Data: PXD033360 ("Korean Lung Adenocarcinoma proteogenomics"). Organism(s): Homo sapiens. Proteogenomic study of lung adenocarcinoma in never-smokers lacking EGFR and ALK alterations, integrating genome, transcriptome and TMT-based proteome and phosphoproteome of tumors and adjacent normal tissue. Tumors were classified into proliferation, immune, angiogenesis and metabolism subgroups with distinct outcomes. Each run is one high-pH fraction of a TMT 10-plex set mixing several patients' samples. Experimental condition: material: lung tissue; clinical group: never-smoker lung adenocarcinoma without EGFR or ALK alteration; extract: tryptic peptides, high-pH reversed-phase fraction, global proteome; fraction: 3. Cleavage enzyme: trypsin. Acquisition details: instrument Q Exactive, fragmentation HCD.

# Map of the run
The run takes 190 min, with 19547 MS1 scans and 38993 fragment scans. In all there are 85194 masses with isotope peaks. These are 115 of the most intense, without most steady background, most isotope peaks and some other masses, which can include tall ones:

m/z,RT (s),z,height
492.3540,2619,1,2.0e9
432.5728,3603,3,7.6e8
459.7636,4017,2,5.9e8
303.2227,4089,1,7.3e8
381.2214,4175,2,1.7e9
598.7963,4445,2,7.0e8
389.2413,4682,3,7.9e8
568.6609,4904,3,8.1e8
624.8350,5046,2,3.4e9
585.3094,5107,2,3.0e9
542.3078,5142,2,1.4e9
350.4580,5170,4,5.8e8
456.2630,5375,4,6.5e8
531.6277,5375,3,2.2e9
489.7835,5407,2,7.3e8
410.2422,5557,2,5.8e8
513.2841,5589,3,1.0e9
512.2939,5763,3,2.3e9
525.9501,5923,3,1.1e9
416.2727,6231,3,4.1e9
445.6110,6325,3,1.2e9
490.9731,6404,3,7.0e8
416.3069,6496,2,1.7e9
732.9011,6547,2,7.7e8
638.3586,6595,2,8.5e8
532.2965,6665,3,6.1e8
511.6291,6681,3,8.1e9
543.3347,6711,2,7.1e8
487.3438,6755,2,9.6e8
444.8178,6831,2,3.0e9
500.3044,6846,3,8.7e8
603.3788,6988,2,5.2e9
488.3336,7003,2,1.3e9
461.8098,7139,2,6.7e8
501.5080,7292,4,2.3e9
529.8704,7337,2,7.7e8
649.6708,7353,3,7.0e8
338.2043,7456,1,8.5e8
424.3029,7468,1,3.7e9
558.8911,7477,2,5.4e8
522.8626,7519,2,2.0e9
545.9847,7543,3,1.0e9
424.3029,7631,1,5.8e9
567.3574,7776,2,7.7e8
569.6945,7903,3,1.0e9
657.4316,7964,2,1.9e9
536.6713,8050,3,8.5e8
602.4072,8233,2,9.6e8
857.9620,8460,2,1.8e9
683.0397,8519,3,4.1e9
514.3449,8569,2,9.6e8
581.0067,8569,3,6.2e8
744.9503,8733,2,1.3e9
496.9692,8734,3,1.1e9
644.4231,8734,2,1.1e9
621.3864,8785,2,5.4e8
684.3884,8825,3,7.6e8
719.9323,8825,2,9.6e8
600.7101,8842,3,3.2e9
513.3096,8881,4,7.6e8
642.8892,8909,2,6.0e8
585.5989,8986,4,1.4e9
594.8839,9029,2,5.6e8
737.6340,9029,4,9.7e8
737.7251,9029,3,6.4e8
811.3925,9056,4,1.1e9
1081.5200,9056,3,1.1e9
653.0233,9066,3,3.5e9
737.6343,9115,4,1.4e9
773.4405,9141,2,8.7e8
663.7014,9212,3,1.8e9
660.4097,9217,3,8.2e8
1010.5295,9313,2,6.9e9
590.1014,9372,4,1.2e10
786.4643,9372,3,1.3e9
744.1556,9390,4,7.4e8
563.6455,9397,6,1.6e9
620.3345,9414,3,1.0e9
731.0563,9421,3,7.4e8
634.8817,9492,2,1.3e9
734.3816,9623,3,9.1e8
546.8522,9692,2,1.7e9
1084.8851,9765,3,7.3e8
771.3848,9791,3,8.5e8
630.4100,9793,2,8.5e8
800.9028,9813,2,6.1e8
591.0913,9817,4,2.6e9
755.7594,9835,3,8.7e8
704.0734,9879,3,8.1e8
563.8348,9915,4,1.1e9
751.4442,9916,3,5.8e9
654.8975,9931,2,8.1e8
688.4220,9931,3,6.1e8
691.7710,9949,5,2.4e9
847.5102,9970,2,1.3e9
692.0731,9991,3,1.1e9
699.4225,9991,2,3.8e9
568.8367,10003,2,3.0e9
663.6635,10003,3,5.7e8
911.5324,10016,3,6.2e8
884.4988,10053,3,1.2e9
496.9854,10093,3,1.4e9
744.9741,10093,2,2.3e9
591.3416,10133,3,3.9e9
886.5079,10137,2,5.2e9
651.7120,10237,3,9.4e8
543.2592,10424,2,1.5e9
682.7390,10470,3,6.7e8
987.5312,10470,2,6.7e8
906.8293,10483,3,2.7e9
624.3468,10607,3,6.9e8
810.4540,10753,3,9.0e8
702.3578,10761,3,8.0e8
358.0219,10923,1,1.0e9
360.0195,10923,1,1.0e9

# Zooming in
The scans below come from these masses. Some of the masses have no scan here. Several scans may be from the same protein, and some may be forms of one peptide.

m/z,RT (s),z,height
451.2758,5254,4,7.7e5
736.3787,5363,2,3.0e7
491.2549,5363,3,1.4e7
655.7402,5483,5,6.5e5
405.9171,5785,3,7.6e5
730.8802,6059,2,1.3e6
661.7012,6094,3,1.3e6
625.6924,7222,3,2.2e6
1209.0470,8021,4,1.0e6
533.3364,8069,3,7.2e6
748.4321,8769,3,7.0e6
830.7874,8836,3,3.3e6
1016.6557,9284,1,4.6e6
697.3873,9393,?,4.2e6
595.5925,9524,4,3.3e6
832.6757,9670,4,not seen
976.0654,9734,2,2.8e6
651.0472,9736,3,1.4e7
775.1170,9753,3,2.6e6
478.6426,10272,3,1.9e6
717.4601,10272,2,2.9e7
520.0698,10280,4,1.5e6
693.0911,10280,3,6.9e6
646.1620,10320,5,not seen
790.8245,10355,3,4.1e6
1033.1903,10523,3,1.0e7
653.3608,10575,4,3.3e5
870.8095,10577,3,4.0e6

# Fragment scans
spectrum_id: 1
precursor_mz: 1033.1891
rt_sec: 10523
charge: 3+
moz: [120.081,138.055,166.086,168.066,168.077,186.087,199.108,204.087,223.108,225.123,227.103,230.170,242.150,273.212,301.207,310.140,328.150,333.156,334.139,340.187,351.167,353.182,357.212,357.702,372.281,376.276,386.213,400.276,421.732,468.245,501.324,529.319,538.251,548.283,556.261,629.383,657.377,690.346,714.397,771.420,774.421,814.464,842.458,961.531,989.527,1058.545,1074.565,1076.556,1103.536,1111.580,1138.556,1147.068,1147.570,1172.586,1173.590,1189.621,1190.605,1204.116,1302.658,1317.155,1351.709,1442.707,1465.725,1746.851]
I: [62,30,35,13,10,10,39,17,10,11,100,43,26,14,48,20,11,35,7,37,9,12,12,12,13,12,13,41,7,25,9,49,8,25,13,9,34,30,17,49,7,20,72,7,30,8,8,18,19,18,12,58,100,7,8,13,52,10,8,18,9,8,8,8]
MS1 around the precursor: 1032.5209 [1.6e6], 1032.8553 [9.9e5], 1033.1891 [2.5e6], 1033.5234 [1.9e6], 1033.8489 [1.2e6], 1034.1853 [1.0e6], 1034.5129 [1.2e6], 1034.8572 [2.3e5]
Proposed peptides:
1. [TMT6plex]-AVEQGGAFSNPETLDLYRDIPELQGF selected as M+2, 0.99
Assigned peaks: 166.09 (y1), 223.11 (y2), 351.17 (y3), 690.35 (y6), 1074.57 (y9), 1465.73 (y12), 301.21 (b1), 400.28 (b2), 529.32 (b3), 657.38 (b4), 714.40 (b5), 771.42 (b6), 842.46 (b7), 989.53 (b8), 1076.56 (b9), 1190.61 (b10), 1147.07 (b19^2+), 333.16 (y3-H2O), 334.14 (y3-NH3), 1058.55 (b9-H2O), 1172.59 (b10-H2O), 1138.56 (b19-NH3^2+), 273.21 (a1), 372.28 (a2), 501.32 (a3), 629.38 (a4), 814.46 (a7), 961.53 (a8), 186.09 (QG internal), 199.11 (PE-CO internal), 227.10 (PE internal), 242.15 (LQ internal), 310.14 (PET-H2O internal), 328.15 (PET internal), 340.19 (IPE internal), 468.25 (PELQ internal), 548.28 (DLYR internal), 556.26 (PETLD internal), 120.08 (immonium F), 230.17 (tag ion), 1147.57 (b19^2+ M+1), 1173.59 (b10-H2O M+1)

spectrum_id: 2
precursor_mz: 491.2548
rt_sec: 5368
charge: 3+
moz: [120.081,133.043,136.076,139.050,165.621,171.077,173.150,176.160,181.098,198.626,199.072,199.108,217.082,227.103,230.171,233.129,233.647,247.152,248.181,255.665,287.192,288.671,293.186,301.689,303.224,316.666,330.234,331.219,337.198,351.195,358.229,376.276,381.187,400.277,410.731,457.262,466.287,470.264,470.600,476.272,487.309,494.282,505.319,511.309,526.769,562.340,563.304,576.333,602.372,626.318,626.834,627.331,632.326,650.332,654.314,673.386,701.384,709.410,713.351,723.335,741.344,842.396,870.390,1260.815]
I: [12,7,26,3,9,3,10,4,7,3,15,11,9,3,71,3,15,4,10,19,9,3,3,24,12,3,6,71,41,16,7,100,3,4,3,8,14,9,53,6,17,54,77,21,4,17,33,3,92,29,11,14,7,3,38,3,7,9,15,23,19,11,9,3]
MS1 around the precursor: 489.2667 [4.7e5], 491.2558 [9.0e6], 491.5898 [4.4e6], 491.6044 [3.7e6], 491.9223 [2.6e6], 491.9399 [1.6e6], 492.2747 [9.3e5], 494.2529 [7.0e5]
Proposed peptides:
1. [TMT6plex]-TYC[Carbamidomethyl]SEPEK[TMT6plex], 0.99
Assigned peaks: 376.28 (y1), 505.32 (y2), 602.37 (y3), 301.69 (y3^2+), 381.19 (y7^3+), 331.22 (b1), 494.28 (b2), 654.31 (b3), 741.34 (b4), 870.39 (b5), 487.31 (y2-H2O), 476.27 (b2-H2O), 723.34 (b4-H2O), 303.22 (a1), 466.29 (a2), 626.32 (a3), 713.35 (a4), 842.40 (a5), 199.07 (SE-H2O internal), 199.11 (EP-CO internal), 217.08 (SE internal), 227.10 (EP internal), 133.04 (immonium C(cam)), 136.08 (immonium Y), 230.17 (tag ion)

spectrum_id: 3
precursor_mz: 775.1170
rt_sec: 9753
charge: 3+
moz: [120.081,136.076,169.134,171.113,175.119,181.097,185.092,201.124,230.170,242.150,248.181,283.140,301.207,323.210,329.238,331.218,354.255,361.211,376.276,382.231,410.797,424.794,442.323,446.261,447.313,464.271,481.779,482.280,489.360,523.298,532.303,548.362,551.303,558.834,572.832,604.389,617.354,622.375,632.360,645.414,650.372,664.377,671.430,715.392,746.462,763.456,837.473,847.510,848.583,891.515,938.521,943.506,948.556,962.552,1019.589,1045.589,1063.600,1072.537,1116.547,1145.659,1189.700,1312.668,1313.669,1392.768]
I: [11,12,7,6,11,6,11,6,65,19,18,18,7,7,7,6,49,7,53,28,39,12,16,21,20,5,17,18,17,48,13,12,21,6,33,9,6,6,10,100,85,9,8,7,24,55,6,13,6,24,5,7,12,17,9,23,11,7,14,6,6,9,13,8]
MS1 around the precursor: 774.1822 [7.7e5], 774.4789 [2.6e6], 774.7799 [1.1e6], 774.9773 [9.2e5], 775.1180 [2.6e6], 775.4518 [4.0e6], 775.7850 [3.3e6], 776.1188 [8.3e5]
Proposed peptides:
1. [TMT6plex]-AYSVLQATVAAATTTPTAK[TMT6plex], 0.99
Assigned peaks: 376.28 (y1), 447.31 (y2), 548.36 (y3), 645.41 (y4), 323.21 (y4^2+), 746.46 (y5), 847.51 (y6), 948.56 (y7), 1019.59 (y8), 301.21 (b1), 464.27 (b2), 551.30 (b3), 650.37 (b4), 763.46 (b5), 891.52 (b6), 962.55 (b7), 1063.60 (b8), 446.26 (b2-H2O), 632.36 (b4-H2O), 1045.59 (b8-H2O), 622.38 (a4), 171.11 (VA internal), 201.12 (TV internal), 242.15 (LQ internal), 136.08 (immonium Y), 230.17 (tag ion)

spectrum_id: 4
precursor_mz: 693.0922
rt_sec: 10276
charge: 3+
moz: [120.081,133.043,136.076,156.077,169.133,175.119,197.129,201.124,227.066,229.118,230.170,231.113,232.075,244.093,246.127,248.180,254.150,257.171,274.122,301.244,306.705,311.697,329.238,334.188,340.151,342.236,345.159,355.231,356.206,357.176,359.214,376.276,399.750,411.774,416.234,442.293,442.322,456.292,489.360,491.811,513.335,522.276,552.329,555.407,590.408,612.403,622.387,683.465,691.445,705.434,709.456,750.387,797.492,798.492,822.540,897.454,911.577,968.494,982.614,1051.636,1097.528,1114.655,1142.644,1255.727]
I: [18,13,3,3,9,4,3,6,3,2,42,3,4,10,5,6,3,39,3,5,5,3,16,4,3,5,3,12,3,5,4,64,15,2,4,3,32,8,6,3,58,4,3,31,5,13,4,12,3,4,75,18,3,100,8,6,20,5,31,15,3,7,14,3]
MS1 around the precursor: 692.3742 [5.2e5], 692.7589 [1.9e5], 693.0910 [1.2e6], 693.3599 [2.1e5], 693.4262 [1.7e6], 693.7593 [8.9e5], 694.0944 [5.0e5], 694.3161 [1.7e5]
Proposed peptides:
1. [TMT6plex]-VIIQDIAC[Carbamidomethyl]LLPVHK[TMT6plex], 0.99
Assigned peaks: 376.28 (y1), 513.34 (y2), 257.17 (y2^2+), 612.40 (y3), 306.71 (y3^2+), 709.46 (y4), 355.23 (y4^2+), 822.54 (y5), 411.77 (y5^2+), 329.24 (b1), 442.32 (b2), 555.41 (b3), 683.47 (b4), 798.49 (b5), 911.58 (b6), 982.61 (b7), 1142.64 (b8), 1255.73 (b9), 691.45 (y4-H2O), 301.24 (a1), 1114.66 (a8), 169.13 (PV-CO internal), 197.13 (PV internal), 201.12 (DI-CO internal), 229.12 (DI internal), 232.08 (AC[Carbamidomethyl] internal), 244.09 (QD internal), 246.13 (C[Carbamidomethyl]L-CO internal), 274.12 (C[Carbamidomethyl]L internal), 334.19 (PVH internal), 345.16 (IAC[Carbamidomethyl] internal), 357.18 (IQD internal), 133.04 (immonium C(cam)), 230.17 (tag ion)

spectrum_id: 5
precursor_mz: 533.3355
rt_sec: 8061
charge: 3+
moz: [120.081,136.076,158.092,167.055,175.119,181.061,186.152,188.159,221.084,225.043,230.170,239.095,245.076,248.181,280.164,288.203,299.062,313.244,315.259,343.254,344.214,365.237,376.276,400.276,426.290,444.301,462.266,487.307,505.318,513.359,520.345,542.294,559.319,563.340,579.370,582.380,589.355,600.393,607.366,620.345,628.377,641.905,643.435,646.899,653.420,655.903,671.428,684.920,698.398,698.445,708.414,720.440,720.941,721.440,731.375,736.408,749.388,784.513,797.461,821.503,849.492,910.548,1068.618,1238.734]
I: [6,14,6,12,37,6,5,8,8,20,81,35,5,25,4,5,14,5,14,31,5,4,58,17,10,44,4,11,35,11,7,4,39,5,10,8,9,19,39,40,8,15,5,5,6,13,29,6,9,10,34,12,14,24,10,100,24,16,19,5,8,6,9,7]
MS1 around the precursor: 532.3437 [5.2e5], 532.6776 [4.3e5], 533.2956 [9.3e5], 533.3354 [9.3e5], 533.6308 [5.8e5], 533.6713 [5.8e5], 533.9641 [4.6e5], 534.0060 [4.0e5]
Proposed peptides:
1. [TMT6plex]-LGLSAIVRPSSIR, 0.99
Assigned peaks: 175.12 (y1), 288.20 (y2), 462.27 (y4), 559.32 (y5), 280.16 (y5^2+), 628.38 (y12^2+), 343.25 (b1), 400.28 (b2), 513.36 (b3), 600.39 (b4), 671.43 (b5), 784.51 (b6), 520.35 (b8^2+), 655.90 (b11^2+), 158.09 (y1-NH3), 542.29 (y5-NH3), 698.40 (y6-NH3), 797.46 (y7-NH3), 910.55 (y8-NH3), 1068.62 (y10-NH3), 582.38 (b4-H2O), 653.42 (b5-H2O), 646.90 (b11-H2O^2+), 315.26 (a1), 643.44 (a5), 230.17 (tag ion)

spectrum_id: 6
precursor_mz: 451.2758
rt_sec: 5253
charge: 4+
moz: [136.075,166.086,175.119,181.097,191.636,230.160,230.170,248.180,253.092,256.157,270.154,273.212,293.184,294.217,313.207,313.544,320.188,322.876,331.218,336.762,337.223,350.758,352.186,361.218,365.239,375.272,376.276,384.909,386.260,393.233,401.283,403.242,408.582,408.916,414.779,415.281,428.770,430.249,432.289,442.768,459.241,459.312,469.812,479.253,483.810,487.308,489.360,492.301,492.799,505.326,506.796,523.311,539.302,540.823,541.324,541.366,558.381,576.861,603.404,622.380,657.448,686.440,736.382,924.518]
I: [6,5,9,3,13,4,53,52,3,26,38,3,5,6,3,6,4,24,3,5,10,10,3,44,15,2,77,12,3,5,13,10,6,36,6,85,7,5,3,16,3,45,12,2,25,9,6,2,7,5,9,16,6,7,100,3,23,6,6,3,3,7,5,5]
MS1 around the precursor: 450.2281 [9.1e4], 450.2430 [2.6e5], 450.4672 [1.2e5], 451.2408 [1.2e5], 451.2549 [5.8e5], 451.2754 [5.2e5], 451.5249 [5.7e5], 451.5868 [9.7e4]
Proposed peptides:
1. [TMT6plex]-K[TMT6plex]IEHDVVM[Oxidation]K[TMT6plex], 0.99
Assigned peaks: 376.28 (y1), 523.31 (y2), 622.38 (y3), 294.22 (b1^2+), 350.76 (b2^2+), 415.28 (b3^2+), 483.81 (b4^2+), 322.88 (b4^3+), 541.32 (b5^2+), 361.22 (b5^3+), 459.31 (y2-CH4SO), 558.38 (y3-CH4SO), 657.45 (y4-CH4SO), 253.09 (HD internal), 230.17 (tag ion)

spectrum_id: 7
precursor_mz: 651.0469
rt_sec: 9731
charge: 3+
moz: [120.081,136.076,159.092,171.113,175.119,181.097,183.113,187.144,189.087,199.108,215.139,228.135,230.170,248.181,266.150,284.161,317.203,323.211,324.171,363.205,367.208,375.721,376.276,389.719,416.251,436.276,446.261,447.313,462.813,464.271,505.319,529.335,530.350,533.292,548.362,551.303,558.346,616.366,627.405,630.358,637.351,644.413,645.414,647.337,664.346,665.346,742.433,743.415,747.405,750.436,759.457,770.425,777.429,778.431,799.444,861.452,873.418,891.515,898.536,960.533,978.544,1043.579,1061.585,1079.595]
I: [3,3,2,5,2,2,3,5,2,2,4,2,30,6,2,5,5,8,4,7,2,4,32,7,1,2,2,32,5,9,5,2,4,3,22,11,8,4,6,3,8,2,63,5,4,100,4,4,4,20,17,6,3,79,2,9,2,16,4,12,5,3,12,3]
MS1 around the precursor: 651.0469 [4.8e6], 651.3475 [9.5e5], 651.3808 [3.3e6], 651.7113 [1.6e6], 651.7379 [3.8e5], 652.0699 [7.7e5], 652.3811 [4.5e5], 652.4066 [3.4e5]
Proposed peptides:
1. [TMT6plex]-SFSNIISTLNPTAK[TMT6plex], 0.99
Assigned peaks: 376.28 (y1), 447.31 (y2), 548.36 (y3), 645.41 (y4), 323.21 (y4^2+), 759.46 (y5), 317.20 (b1), 464.27 (b2), 551.30 (b3), 665.35 (b4), 778.43 (b5), 891.52 (b6), 978.54 (b7), 1079.60 (b8), 530.35 (y3-H2O), 627.41 (y4-H2O), 742.43 (y5-NH3), 446.26 (b2-H2O), 533.29 (b3-H2O), 647.34 (b4-H2O), 960.53 (b7-H2O), 1061.59 (b8-H2O), 436.28 (a2), 637.35 (a4), 750.44 (a5), 171.11 (PT-CO internal), 181.10 (PT-H2O internal), 187.14 (TL-CO internal), 189.09 (ST internal), 199.11 (PT internal), 215.14 (TL internal), 228.14 (NI internal), 120.08 (immonium F), 230.17 (tag ion)

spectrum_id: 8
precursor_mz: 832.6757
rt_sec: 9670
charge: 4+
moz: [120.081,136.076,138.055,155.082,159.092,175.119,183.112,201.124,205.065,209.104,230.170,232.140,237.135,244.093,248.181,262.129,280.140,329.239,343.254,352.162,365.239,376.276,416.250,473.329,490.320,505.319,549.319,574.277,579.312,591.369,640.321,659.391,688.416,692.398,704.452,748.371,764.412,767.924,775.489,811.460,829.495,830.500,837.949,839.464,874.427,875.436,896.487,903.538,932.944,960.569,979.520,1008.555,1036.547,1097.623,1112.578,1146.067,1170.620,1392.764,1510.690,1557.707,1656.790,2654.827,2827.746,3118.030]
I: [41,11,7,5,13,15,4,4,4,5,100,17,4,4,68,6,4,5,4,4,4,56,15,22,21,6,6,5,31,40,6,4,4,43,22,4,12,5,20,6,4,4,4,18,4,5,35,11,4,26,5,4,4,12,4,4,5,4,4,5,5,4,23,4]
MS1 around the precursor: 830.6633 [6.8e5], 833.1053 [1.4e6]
Proposed peptides:
1. [TMT6plex]-WYLFGM[Oxidation]GNEVDVHAAFFHGQALTNK[TMT6plex] selected as M+1, 0.99
Assigned peaks: 376.28 (y1), 490.32 (y2), 591.37 (y3), 704.45 (y4), 775.49 (y5), 903.54 (y6), 960.57 (y7), 1097.62 (y8), 549.32 (y8^2+), 416.25 (b1), 579.31 (b2), 692.40 (b3), 839.46 (b4), 896.49 (b5), 1656.79 (b12), 932.94 (b14^2+), 979.52 (b6-CH4SO), 1036.55 (b7-CH4SO), 205.07 (GM[Oxidation] internal), 209.10 (HA internal), 237.14 (VH internal), 244.09 (NE internal), 280.14 (HAA internal), 352.16 (DVH internal), 120.08 (immonium F), 136.08 (immonium Y), 159.09 (immonium W), 230.17 (tag ion)

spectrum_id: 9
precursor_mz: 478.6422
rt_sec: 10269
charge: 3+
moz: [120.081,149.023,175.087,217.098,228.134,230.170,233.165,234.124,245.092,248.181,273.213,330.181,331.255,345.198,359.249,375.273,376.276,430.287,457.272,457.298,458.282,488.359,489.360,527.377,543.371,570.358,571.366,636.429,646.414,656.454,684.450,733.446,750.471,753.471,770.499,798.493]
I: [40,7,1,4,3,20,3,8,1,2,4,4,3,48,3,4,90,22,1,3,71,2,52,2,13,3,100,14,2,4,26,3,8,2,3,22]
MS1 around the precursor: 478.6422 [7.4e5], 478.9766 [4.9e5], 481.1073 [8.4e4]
Proposed peptides:
1. [TMT6plex]-DILINFLK[TMT6plex], 0.99
Assigned peaks: 376.28 (y1), 489.36 (y2), 636.43 (y3), 750.47 (y4), 345.20 (b1), 458.28 (b2), 571.37 (b3), 684.45 (b4), 798.49 (b5), 359.25 (y1-NH3), 733.45 (y4-NH3), 430.29 (a2), 543.37 (a3), 656.45 (a4), 770.50 (a5), 228.13 (IN internal), 120.08 (immonium F), 230.17 (tag ion)

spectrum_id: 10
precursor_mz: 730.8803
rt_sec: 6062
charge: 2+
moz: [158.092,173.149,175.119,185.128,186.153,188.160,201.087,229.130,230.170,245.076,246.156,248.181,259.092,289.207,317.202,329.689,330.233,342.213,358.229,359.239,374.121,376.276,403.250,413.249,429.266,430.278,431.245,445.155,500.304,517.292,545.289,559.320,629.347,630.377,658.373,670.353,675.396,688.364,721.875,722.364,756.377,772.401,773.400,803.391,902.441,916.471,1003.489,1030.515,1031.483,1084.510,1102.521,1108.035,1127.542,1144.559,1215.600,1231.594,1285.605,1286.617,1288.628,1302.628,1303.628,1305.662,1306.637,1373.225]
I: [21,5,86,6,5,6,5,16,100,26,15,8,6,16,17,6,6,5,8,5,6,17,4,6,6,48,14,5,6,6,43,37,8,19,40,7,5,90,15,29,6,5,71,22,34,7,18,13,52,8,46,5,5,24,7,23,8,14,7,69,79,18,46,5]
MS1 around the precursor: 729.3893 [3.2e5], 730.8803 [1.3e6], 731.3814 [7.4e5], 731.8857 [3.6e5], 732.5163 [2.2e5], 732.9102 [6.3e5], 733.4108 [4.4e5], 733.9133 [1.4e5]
Proposed peptides:
1. [TMT6plex]-SNNIDEEALAR, 0.99
Assigned peaks: 175.12 (y1), 246.16 (y2), 359.24 (y3), 430.28 (y4), 559.32 (y5), 688.36 (y6), 803.39 (y7), 916.47 (y8), 1030.52 (y9), 1144.56 (y10), 317.20 (b1), 431.25 (b2), 545.29 (b3), 658.37 (b4), 773.40 (b5), 902.44 (b6), 1031.48 (b7), 1102.52 (b8), 1215.60 (b9), 158.09 (y1-NH3), 229.13 (y2-NH3), 342.21 (y3-NH3), 413.25 (y4-NH3), 670.35 (y6-H2O), 1127.54 (y10-NH3), 756.38 (b5-NH3), 1084.51 (b8-H2O), 289.21 (a1), 403.25 (a2), 517.29 (a3), 630.38 (a4), 1003.49 (a7), 721.88 (parent-H2O^2+), 722.36 (parent-NH3^2+), 185.13 (AL internal), 201.09 (EA internal), 245.08 (DE internal), 259.09 (EE internal), 374.12 (DEE internal), 445.16 (DEEA internal), 230.17 (tag ion)

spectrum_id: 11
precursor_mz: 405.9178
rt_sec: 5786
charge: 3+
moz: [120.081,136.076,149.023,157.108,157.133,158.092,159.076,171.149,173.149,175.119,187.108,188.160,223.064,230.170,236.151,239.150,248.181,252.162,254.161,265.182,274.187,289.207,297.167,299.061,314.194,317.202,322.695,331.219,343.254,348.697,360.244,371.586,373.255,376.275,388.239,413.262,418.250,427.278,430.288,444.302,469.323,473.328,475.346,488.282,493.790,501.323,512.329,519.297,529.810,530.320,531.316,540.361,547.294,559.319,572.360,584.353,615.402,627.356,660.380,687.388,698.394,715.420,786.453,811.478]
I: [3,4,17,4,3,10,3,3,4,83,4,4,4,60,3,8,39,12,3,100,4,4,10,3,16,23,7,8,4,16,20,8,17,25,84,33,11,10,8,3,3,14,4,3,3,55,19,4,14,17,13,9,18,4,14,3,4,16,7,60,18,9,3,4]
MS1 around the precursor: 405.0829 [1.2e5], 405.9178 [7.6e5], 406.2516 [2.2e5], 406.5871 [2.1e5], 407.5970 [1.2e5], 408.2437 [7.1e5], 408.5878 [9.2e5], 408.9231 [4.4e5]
Proposed peptides:
1. [TMT6plex]-SALADVVRR, 0.99
Assigned peaks: 175.12 (y1), 331.22 (y2), 430.29 (y3), 265.18 (y4^2+), 322.70 (y5^2+), 715.42 (y6), 317.20 (b1), 388.24 (b2), 501.32 (b3), 572.36 (b4), 687.39 (b5), 786.45 (b6), 157.11 (y1-H2O), 158.09 (y1-NH3), 314.19 (y2-NH3), 413.26 (y3-NH3), 512.33 (y4-NH3), 627.36 (y5-NH3), 698.39 (y6-NH3), 811.48 (y7-NH3), 289.21 (a1), 360.24 (a2), 473.33 (a3), 230.17 (tag ion)

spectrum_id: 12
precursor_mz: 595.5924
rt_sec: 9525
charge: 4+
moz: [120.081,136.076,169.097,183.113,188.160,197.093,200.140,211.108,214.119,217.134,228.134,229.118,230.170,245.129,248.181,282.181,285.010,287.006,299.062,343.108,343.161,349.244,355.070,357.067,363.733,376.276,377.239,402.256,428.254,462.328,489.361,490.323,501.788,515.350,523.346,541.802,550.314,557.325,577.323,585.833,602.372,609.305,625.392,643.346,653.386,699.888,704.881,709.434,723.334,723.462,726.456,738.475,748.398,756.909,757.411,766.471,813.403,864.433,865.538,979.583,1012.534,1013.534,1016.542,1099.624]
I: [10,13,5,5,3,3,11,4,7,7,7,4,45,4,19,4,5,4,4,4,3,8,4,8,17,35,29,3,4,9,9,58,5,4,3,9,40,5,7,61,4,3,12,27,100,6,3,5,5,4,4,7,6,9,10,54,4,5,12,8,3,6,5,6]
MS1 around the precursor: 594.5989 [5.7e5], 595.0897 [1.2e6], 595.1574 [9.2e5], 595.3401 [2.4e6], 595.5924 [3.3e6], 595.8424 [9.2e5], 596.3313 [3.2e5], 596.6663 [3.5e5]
Proposed peptides:
1. [TMT6plex]-FLYIVNLDAPFEGHRK[TMT6plex] selected as M+2, 0.99
Assigned peaks: 376.28 (y1), 726.46 (y4), 363.73 (y4^2+), 428.25 (y5^2+), 501.79 (y6^2+), 1099.62 (y7), 550.31 (y7^2+), 585.83 (y8^2+), 643.35 (y9^2+), 699.89 (y10^2+), 756.91 (y11^2+), 377.24 (b1), 490.32 (b2), 653.39 (b3), 766.47 (b4), 865.54 (b5), 979.58 (b6), 515.35 (y2-NH3), 709.43 (y4-NH3), 541.80 (y7-NH3^2+), 577.32 (y8-NH3^2+), 748.40 (y11-NH3^2+), 349.24 (a1), 462.33 (a2), 625.39 (a3), 738.48 (a4), 169.10 (AP internal), 200.14 (NL-CO internal), 214.12 (VN internal), 217.13 (PF-CO internal), 228.13 (NL internal), 229.12 (LD internal), 245.13 (PF internal), 343.16 (NLD internal), 120.08 (immonium F), 136.08 (immonium Y), 230.17 (tag ion), 757.41 (y11^2+ M+1)

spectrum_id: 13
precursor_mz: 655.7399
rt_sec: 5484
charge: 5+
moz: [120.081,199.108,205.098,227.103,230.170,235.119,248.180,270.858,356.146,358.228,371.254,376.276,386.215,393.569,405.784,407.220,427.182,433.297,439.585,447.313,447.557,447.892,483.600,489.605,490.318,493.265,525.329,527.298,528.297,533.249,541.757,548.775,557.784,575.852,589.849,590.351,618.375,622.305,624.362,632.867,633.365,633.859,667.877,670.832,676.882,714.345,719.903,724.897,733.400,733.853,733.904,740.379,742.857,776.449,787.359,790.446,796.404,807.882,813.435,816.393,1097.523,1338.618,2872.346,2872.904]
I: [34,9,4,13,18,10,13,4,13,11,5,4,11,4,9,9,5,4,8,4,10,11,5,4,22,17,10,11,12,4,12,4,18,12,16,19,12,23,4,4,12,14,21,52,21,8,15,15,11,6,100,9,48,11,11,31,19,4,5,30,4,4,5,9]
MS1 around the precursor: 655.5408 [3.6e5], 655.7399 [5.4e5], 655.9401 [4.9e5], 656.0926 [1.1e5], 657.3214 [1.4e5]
Proposed peptides:
1. [TMT6plex]-AM[Oxidation]K[TMT6plex]PPGGESSNLFGSPEEATPSSRPNR, 0.90
Assigned peaks: 386.22 (y3), 813.44 (y7), 407.22 (y7^2+), 493.27 (y9^2+), 557.78 (y10^2+), 622.31 (y11^2+), 670.83 (y12^2+), 447.56 (y12^3+), 714.35 (y13^2+), 742.86 (y14^2+), 816.39 (y15^2+), 796.40 (y7-NH3), 548.78 (y10-H2O^2+), 733.85 (y14-H2O^2+), 807.88 (y15-NH3^2+), 356.15 (PEE internal), 427.18 (PEEA internal), 120.08 (immonium F), 230.17 (tag ion), 447.89 (y12^3+ M+1)

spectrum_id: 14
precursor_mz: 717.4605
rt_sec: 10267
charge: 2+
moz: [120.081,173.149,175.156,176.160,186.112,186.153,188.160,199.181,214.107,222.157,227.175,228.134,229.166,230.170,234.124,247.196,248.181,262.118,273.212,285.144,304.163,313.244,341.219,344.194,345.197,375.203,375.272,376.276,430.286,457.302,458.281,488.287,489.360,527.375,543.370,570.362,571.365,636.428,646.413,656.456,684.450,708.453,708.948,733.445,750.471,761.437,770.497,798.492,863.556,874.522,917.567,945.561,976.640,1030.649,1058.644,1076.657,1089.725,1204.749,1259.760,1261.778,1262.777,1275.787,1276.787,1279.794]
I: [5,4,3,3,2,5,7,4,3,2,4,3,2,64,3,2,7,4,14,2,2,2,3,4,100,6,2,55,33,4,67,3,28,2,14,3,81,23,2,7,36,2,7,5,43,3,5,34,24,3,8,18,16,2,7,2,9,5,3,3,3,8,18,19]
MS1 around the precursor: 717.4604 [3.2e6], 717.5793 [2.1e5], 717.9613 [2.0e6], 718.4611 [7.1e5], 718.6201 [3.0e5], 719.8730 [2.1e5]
Same neutral mass as scan 9, at another charge and at about the same time. The peaks in common include scan 9's b2, b3, b4, b5, y1, y2, y3 and y4.
Proposed peptides:
1. [TMT6plex]-DILINFLK[TMT6plex], 0.99
Assigned peaks: 376.28 (y1), 489.36 (y2), 636.43 (y3), 750.47 (y4), 863.56 (y5), 976.64 (y6), 1089.73 (y7), 345.20 (b1), 458.28 (b2), 571.37 (b3), 684.45 (b4), 798.49 (b5), 945.56 (b6), 1058.64 (b7), 733.45 (y4-NH3), 430.29 (a2), 543.37 (a3), 656.46 (a4), 770.50 (a5), 917.57 (a6), 1030.65 (a7), 708.45 (parent-H2O^2+), 708.95 (parent-NH3^2+), 199.18 (IL-CO internal), 227.18 (IL internal), 228.13 (IN internal), 234.12 (NF-CO internal), 262.12 (NF internal), 341.22 (LIN internal), 375.20 (INF internal), 488.29 (LINF internal), 120.08 (immonium F), 230.17 (tag ion)

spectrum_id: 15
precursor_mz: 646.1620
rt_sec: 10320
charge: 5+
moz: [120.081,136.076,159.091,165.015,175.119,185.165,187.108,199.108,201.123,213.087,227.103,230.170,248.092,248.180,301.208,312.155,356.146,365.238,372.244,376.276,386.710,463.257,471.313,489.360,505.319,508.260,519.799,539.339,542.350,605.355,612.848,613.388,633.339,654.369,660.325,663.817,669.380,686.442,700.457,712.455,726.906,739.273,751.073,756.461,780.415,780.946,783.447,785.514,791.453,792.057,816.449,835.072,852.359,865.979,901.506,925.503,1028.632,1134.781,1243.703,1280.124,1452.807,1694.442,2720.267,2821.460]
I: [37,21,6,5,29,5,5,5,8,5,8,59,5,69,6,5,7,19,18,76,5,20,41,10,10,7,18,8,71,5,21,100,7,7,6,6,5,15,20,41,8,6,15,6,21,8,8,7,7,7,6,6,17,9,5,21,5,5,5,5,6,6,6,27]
Proposed peptides: unidentified

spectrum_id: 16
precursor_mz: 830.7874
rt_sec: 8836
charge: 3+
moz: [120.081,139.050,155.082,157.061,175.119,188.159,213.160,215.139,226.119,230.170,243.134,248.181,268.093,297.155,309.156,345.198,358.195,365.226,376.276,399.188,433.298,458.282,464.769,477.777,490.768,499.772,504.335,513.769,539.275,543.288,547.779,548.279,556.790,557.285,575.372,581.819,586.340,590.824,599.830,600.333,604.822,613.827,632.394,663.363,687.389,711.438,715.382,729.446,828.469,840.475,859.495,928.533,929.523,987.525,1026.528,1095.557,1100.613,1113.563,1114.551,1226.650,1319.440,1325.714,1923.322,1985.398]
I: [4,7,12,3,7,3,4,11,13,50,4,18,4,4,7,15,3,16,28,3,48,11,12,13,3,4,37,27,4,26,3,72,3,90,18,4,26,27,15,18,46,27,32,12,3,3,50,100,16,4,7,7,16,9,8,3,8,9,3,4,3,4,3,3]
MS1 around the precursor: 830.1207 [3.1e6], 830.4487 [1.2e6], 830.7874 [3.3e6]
Proposed peptides:
1. [TMT6plex]-DLQEIM[Oxidation]DSLVLEEPGAAGK[TMT6plex] selected as M+1, 0.90
Assigned peaks: 376.28 (y1), 433.30 (y2), 504.34 (y3), 575.37 (y4), 632.39 (y5), 729.45 (y6), 365.23 (y6^2+), 987.53 (y8), 1100.61 (y9), 345.20 (b1), 458.28 (b2), 586.34 (b3), 715.38 (b4), 828.47 (b5), 840.48 (y7-H2O), 1026.53 (b7-CH4SO), 1113.56 (b8-CH4SO), 1226.65 (b9-CH4SO), 1325.71 (b10-CH4SO), 687.39 (a4), 226.12 (PGA internal), 297.16 (PGAA internal), 230.17 (tag ion)

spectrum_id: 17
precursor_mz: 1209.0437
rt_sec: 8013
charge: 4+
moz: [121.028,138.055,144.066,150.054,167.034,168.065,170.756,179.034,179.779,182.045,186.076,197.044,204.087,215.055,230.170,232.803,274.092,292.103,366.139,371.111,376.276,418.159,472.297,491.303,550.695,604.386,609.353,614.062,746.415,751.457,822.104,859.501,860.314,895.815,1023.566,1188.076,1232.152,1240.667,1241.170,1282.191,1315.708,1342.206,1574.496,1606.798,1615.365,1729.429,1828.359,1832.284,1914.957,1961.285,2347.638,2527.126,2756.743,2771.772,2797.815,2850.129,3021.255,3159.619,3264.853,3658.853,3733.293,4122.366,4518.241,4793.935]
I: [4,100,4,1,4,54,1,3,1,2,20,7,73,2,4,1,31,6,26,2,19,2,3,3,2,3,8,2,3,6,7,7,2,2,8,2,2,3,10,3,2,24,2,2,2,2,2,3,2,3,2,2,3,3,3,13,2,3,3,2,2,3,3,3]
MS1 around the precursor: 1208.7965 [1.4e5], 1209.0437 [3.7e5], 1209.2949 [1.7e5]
Proposed peptides:
1. [TMT6plex]-ELHHLQEQNVSNAFLDK[TMT6plex] with an N-glycan of about 2353 Da, composition not settled, 0.90
Assigned peaks: 376.28 (y1), 491.30 (y2), 604.39 (y3), 751.46 (y4), 1023.57 (y7), 472.30 (b2), 609.35 (b3), 746.42 (b4), 859.50 (b5), 138.06 (oxonium HexNAc fragment), 144.07 (oxonium HexNAc fragment), 168.07 (oxonium HexNAc-2H2O), 186.08 (oxonium HexNAc-H2O), 204.09 (oxonium HexNAc), 366.14 (oxonium HexHexNAc), 1240.67 (Y0^2+), 1342.21 (Y1^2+), 230.17 (tag ion), 1241.17 (Y0^2+ M+1)

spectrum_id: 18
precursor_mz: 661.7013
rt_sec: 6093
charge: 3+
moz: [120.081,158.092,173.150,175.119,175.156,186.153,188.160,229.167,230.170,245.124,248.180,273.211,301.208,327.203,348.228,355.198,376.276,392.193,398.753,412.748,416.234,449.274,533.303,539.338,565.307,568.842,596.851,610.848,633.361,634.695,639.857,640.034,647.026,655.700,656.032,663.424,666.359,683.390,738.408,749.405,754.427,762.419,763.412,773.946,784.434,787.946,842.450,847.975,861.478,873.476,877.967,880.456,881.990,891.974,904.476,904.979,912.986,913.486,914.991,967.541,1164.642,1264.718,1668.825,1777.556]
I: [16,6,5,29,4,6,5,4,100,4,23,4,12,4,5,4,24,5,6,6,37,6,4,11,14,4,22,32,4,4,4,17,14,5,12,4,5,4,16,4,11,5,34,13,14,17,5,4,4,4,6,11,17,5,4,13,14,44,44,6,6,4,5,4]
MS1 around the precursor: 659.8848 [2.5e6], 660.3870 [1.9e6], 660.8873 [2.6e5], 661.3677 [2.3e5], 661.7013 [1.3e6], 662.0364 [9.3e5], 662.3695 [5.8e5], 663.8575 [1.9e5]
Proposed peptides:
1. [TMT6plex]-ADTTTGSK[TMT6plex]PTGVFSR, 0.99
Assigned peaks: 175.12 (y1), 565.31 (y5), 666.36 (y6), 763.41 (y7), 1264.72 (y10), 683.39 (y11^2+), 784.43 (y13^2+), 301.21 (b1), 416.23 (b2), 610.85 (b8^2+), 738.41 (b11^2+), 787.95 (b12^2+), 861.48 (b13^2+), 158.09 (y1-NH3), 245.12 (y2-NH3), 392.19 (y3-NH3), 273.21 (a1), 655.70 (parent-H2O^3+), 656.03 (parent-NH3^3+), 355.20 (PTGV internal), 120.08 (immonium F), 230.17 (tag ion)

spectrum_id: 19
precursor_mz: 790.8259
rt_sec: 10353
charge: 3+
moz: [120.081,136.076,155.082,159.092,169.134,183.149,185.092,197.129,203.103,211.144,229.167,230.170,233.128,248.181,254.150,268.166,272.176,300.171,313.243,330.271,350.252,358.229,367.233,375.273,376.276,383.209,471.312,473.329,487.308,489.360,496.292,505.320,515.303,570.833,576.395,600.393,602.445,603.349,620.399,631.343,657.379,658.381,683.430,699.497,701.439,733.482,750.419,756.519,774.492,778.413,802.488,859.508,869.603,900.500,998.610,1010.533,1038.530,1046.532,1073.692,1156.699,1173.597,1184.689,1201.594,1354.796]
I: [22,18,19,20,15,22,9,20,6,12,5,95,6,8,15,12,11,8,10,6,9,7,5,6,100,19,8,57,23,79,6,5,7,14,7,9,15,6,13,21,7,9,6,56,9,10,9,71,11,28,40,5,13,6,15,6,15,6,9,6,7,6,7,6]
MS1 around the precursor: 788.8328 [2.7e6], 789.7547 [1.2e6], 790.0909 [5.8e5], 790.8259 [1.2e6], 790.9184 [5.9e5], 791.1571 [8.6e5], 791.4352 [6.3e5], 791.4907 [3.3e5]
Proposed peptides:
1. TTIEK[TMT6plex]PVWLGFLGPIIK[TMT6plex], 0.99
Assigned peaks: 376.28 (y1), 489.36 (y2), 602.45 (y3), 699.50 (y4), 350.25 (y4^2+), 756.52 (y5), 869.60 (y6), 1073.69 (y8), 203.10 (b2), 802.49 (b5), 998.61 (b7), 1184.69 (b8), 1354.80 (b10), 185.09 (b2-H2O), 774.49 (a5), 1156.70 (a8), 155.08 (GP internal), 169.13 (PV-CO internal), 183.15 (PI-CO internal), 197.13 (PV internal), 211.14 (PI internal), 268.17 (LGP internal), 272.18 (WL-CO internal), 300.17 (WL internal), 383.21 (PVW internal), 487.31 (EK[TMT6plex] internal), 496.29 (PVWL internal), 600.39 (IEK[TMT6plex] internal), 683.43 (EK[TMT6plex]PV internal), 701.44 (TIEK[TMT6plex] internal), 120.08 (immonium F), 159.09 (immonium W), 230.17 (tag ion)

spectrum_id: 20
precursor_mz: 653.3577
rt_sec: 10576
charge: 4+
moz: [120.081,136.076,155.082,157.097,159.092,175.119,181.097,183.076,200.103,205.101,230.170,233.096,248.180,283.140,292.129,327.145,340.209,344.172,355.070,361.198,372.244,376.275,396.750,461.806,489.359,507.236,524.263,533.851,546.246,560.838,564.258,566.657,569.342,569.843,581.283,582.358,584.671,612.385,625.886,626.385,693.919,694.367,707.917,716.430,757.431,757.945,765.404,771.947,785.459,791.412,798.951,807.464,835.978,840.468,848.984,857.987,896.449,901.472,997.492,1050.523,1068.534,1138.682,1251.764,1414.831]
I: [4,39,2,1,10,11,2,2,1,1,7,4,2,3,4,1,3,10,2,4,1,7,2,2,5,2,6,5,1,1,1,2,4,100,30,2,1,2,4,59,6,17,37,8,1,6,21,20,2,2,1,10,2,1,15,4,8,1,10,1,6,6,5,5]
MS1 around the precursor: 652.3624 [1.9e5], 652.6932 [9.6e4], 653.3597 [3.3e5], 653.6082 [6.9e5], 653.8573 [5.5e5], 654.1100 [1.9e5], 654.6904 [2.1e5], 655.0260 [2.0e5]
Proposed peptides:
1. [TMT6plex]-AAARPLLTDLYQATMALGYWR, 0.99
Assigned peaks: 175.12 (y1), 361.20 (y2), 524.26 (y3), 581.28 (y4), 694.37 (y5), 765.40 (y6), 896.45 (y7), 997.49 (y8), 1068.53 (y9), 372.24 (b2), 461.81 (b7^2+), 1138.68 (b9), 569.84 (b9^2+), 1251.76 (b10), 626.39 (b10^2+), 1414.83 (b11), 707.92 (b11^2+), 771.95 (b12^2+), 807.46 (b13^2+), 857.99 (b14^2+), 344.17 (y2-NH3), 507.24 (y3-NH3), 564.26 (y4-NH3), 1050.52 (y9-H2O), 582.36 (b4-NH3), 340.21 (b5-NH3^2+), 396.75 (b6-NH3^2+), 560.84 (b9-H2O^2+), 798.95 (b13-NH3^2+), 848.98 (b14-H2O^2+), 200.10 (QA internal), 205.10 (TM-CO internal), 233.10 (TM internal), 292.13 (YQ internal), 136.08 (immonium Y), 159.09 (immonium W), 230.17 (tag ion)

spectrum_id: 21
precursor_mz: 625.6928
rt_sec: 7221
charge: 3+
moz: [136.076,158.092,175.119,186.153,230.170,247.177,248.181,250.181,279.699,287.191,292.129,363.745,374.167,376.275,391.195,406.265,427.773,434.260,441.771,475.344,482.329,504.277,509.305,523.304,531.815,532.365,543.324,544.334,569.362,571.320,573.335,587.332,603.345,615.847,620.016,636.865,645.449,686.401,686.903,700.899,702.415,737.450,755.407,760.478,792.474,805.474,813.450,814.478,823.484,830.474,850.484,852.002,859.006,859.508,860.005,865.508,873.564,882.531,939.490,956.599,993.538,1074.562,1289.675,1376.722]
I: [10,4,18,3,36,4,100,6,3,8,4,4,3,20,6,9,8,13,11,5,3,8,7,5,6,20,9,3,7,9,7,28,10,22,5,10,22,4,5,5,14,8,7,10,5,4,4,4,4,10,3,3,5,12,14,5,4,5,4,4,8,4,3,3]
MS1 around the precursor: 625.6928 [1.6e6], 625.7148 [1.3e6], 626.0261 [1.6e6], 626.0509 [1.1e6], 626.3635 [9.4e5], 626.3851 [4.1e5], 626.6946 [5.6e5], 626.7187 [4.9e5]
Proposed peptides:
1. [TMT6plex]-LRSPAQYQVVLSER, 0.99
Assigned peaks: 175.12 (y1), 391.20 (y3), 504.28 (y4), 603.35 (y5), 702.42 (y6), 830.47 (y7), 993.54 (y8), 1289.68 (y11), 1376.72 (y12), 250.18 (b2^2+), 882.53 (b6), 441.77 (b6^2+), 523.30 (b7^2+), 587.33 (b8^2+), 636.87 (b9^2+), 686.40 (b10^2+), 158.09 (y1-NH3), 374.17 (y3-NH3), 813.45 (y7-NH3), 482.33 (b2-NH3), 569.36 (b3-NH3), 737.45 (b5-NH3), 865.51 (b6-NH3), 620.02 (parent-NH3^3+), 136.08 (immonium Y), 230.17 (tag ion), 686.90 (b10^2+ M+1)

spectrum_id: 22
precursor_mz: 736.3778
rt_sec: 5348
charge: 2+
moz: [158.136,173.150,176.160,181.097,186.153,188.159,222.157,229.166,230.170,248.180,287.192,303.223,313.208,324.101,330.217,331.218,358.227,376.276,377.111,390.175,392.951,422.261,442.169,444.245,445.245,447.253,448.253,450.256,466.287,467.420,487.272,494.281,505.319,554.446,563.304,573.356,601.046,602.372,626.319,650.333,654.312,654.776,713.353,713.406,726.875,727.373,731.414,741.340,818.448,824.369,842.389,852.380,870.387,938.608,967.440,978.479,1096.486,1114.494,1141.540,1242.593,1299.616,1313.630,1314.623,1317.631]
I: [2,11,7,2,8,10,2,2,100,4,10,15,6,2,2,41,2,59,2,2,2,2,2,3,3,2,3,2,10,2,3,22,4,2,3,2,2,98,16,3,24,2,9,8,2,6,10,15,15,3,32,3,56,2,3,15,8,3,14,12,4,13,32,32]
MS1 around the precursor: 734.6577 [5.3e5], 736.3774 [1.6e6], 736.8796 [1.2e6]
Same neutral mass as scan 2, at another charge and at about the same time. Recurring here: scan 2's b1, b2, b3, b4, b5, y1, y2 and y3.
Proposed peptides:
1. [TMT6plex]-TYC[Carbamidomethyl]SEPEK[TMT6plex], 0.99
Assigned peaks: 376.28 (y1), 505.32 (y2), 602.37 (y3), 731.41 (y4), 818.45 (y5), 978.48 (y6), 1141.54 (y7), 331.22 (b1), 494.28 (b2), 654.31 (b3), 741.34 (b4), 870.39 (b5), 967.44 (b6), 1096.49 (b7), 713.41 (y4-H2O), 852.38 (b5-H2O), 303.22 (a1), 466.29 (a2), 626.32 (a3), 713.35 (a4), 842.39 (a5), 727.37 (parent-H2O^2+), 324.10 (YC[Carbamidomethyl] internal), 377.11 (C[Carbamidomethyl]SE internal), 230.17 (tag ion)

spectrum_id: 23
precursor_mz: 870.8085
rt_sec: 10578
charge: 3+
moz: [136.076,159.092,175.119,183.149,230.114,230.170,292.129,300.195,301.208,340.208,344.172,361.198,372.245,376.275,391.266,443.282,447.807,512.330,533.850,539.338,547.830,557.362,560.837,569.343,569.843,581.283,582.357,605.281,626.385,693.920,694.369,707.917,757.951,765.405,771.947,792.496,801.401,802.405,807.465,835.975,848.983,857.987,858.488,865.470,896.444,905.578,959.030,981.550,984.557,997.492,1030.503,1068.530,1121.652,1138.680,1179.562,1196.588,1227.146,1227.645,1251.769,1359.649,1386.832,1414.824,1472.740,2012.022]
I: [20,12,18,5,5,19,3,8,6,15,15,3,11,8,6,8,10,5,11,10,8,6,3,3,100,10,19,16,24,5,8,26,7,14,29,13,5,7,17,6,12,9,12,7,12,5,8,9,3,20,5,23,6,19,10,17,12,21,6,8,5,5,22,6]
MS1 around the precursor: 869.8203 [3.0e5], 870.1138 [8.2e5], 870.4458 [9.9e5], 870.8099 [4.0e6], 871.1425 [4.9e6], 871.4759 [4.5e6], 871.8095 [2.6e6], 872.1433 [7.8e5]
Same neutral mass as scan 20, in a different charge state and at about the same time. The peaks in common include that scan's y1, y2, y4, y5, y6, y7, y8 and y9.
Proposed peptides:
1. [TMT6plex]-AAARPLLTDLYQATMALGYWR, 0.99
Assigned peaks: 175.12 (y1), 361.20 (y2), 581.28 (y4), 694.37 (y5), 765.41 (y6), 896.44 (y7), 997.49 (y8), 1068.53 (y9), 1196.59 (y10), 1359.65 (y11), 1472.74 (y12), 2012.02 (y17), 301.21 (b1), 372.25 (b2), 443.28 (b3), 300.20 (b4^2+), 512.33 (b8^2+), 1138.68 (b9), 569.84 (b9^2+), 1251.77 (b10), 626.39 (b10^2+), 1414.82 (b11), 707.92 (b11^2+), 771.95 (b12^2+), 807.47 (b13^2+), 857.99 (b14^2+), 959.03 (b16^2+), 344.17 (y2-NH3), 1179.56 (y10-NH3), 582.36 (b4-NH3), 340.21 (b5-NH3^2+), 792.50 (b6-NH3), 905.58 (b7-NH3), 1121.65 (b9-NH3), 560.84 (b9-H2O^2+), 848.98 (b14-H2O^2+), 1386.83 (a11), 292.13 (YQ internal), 136.08 (immonium Y), 159.09 (immonium W), 230.17 (tag ion), 858.49 (b14^2+ M+1)

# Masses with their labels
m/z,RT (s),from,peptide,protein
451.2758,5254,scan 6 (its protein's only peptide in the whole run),[TMT6plex]-K[TMT6plex]IEHDVVM[Oxidation]K[TMT6plex],C19orf53 (rests on one peptide)
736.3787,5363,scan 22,[TMT6plex]-TYC[Carbamidomethyl]SEPEK[TMT6plex],CP
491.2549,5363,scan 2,[TMT6plex]-TYC[Carbamidomethyl]SEPEK[TMT6plex],CP
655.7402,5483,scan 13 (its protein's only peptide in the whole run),[TMT6plex]-AM[Oxidation]K[TMT6plex]PPGGESSNLFGSPEEATPSSRPNR,JPT2 (rests on one peptide)
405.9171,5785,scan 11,[TMT6plex]-SALADVVRR,EML1
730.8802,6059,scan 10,[TMT6plex]-SNNIDEEALAR,NAPRT
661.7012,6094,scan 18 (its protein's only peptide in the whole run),[TMT6plex]-ADTTTGSK[TMT6plex]PTGVFSR,C19orf47 (rests on one peptide)
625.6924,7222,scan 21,[TMT6plex]-LRSPAQYQVVLSER,NAPRT
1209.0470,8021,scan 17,"[TMT6plex]-ELHHLQEQNVSNAFLDK[TMT6plex] with an N-glycan of about 2353 Da, composition not settled",CP
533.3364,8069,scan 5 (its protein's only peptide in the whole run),[TMT6plex]-LGLSAIVRPSSIR,TAMM41 (rests on one peptide)
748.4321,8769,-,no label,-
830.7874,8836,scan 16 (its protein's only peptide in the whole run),[TMT6plex]-DLQEIM[Oxidation]DSLVLEEPGAAGK[TMT6plex] selected as M+1,PHLDB1 (rests on one peptide)
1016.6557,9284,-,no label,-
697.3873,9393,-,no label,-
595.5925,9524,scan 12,[TMT6plex]-FLYIVNLDAPFEGHRK[TMT6plex] selected as M+2,WDR59
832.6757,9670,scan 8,[TMT6plex]-WYLFGM[Oxidation]GNEVDVHAAFFHGQALTNK[TMT6plex] selected as M+1,CP
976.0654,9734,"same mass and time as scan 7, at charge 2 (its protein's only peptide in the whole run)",[TMT6plex]-SFSNIISTLNPTAK[TMT6plex],QPCT (rests on one peptide)
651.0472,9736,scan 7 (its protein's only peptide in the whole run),[TMT6plex]-SFSNIISTLNPTAK[TMT6plex],QPCT (rests on one peptide)
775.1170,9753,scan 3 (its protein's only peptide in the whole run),[TMT6plex]-AYSVLQATVAAATTTPTAK[TMT6plex],SAMD4B (rests on one peptide)
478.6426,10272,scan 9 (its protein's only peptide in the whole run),[TMT6plex]-DILINFLK[TMT6plex],NPL (rests on one peptide)
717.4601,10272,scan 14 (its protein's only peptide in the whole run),[TMT6plex]-DILINFLK[TMT6plex],NPL (rests on one peptide)
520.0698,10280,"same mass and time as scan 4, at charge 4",[TMT6plex]-VIIQDIAC[Carbamidomethyl]LLPVHK[TMT6plex],WDR59
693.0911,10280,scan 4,[TMT6plex]-VIIQDIAC[Carbamidomethyl]LLPVHK[TMT6plex],WDR59
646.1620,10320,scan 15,no label,-
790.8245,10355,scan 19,TTIEK[TMT6plex]PVWLGFLGPIIK[TMT6plex],CP
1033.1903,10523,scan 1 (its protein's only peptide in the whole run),[TMT6plex]-AVEQGGAFSNPETLDLYRDIPELQGF selected as M+2,AACS (rests on one peptide)
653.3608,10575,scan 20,[TMT6plex]-AAARPLLTDLYQATMALGYWR,NAPRT
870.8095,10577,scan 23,[TMT6plex]-AAARPLLTDLYQATMALGYWR,NAPRT

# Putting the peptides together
- Scans 2, 8, 17, 19 and 22: 4 peptides of Ceruloplasmin (CP, P00450). These scans cover residues 82-98, 238-245, 283-307 and 754-770 of its 1065 residues.
- Scans 4 and 12: 2 peptides of GATOR2 complex protein WDR59 (WDR59, Q6PJI9). These scans cover residues 38-53 and 647-660 of its 974 residues.
- Scans 10, 20, 21 and 23: 3 peptides of Nicotinate phosphoribosyltransferase (NAPRT, Q6XQN6). These scans cover residues 11-31, 355-365 and 511-524 of its 538 residues.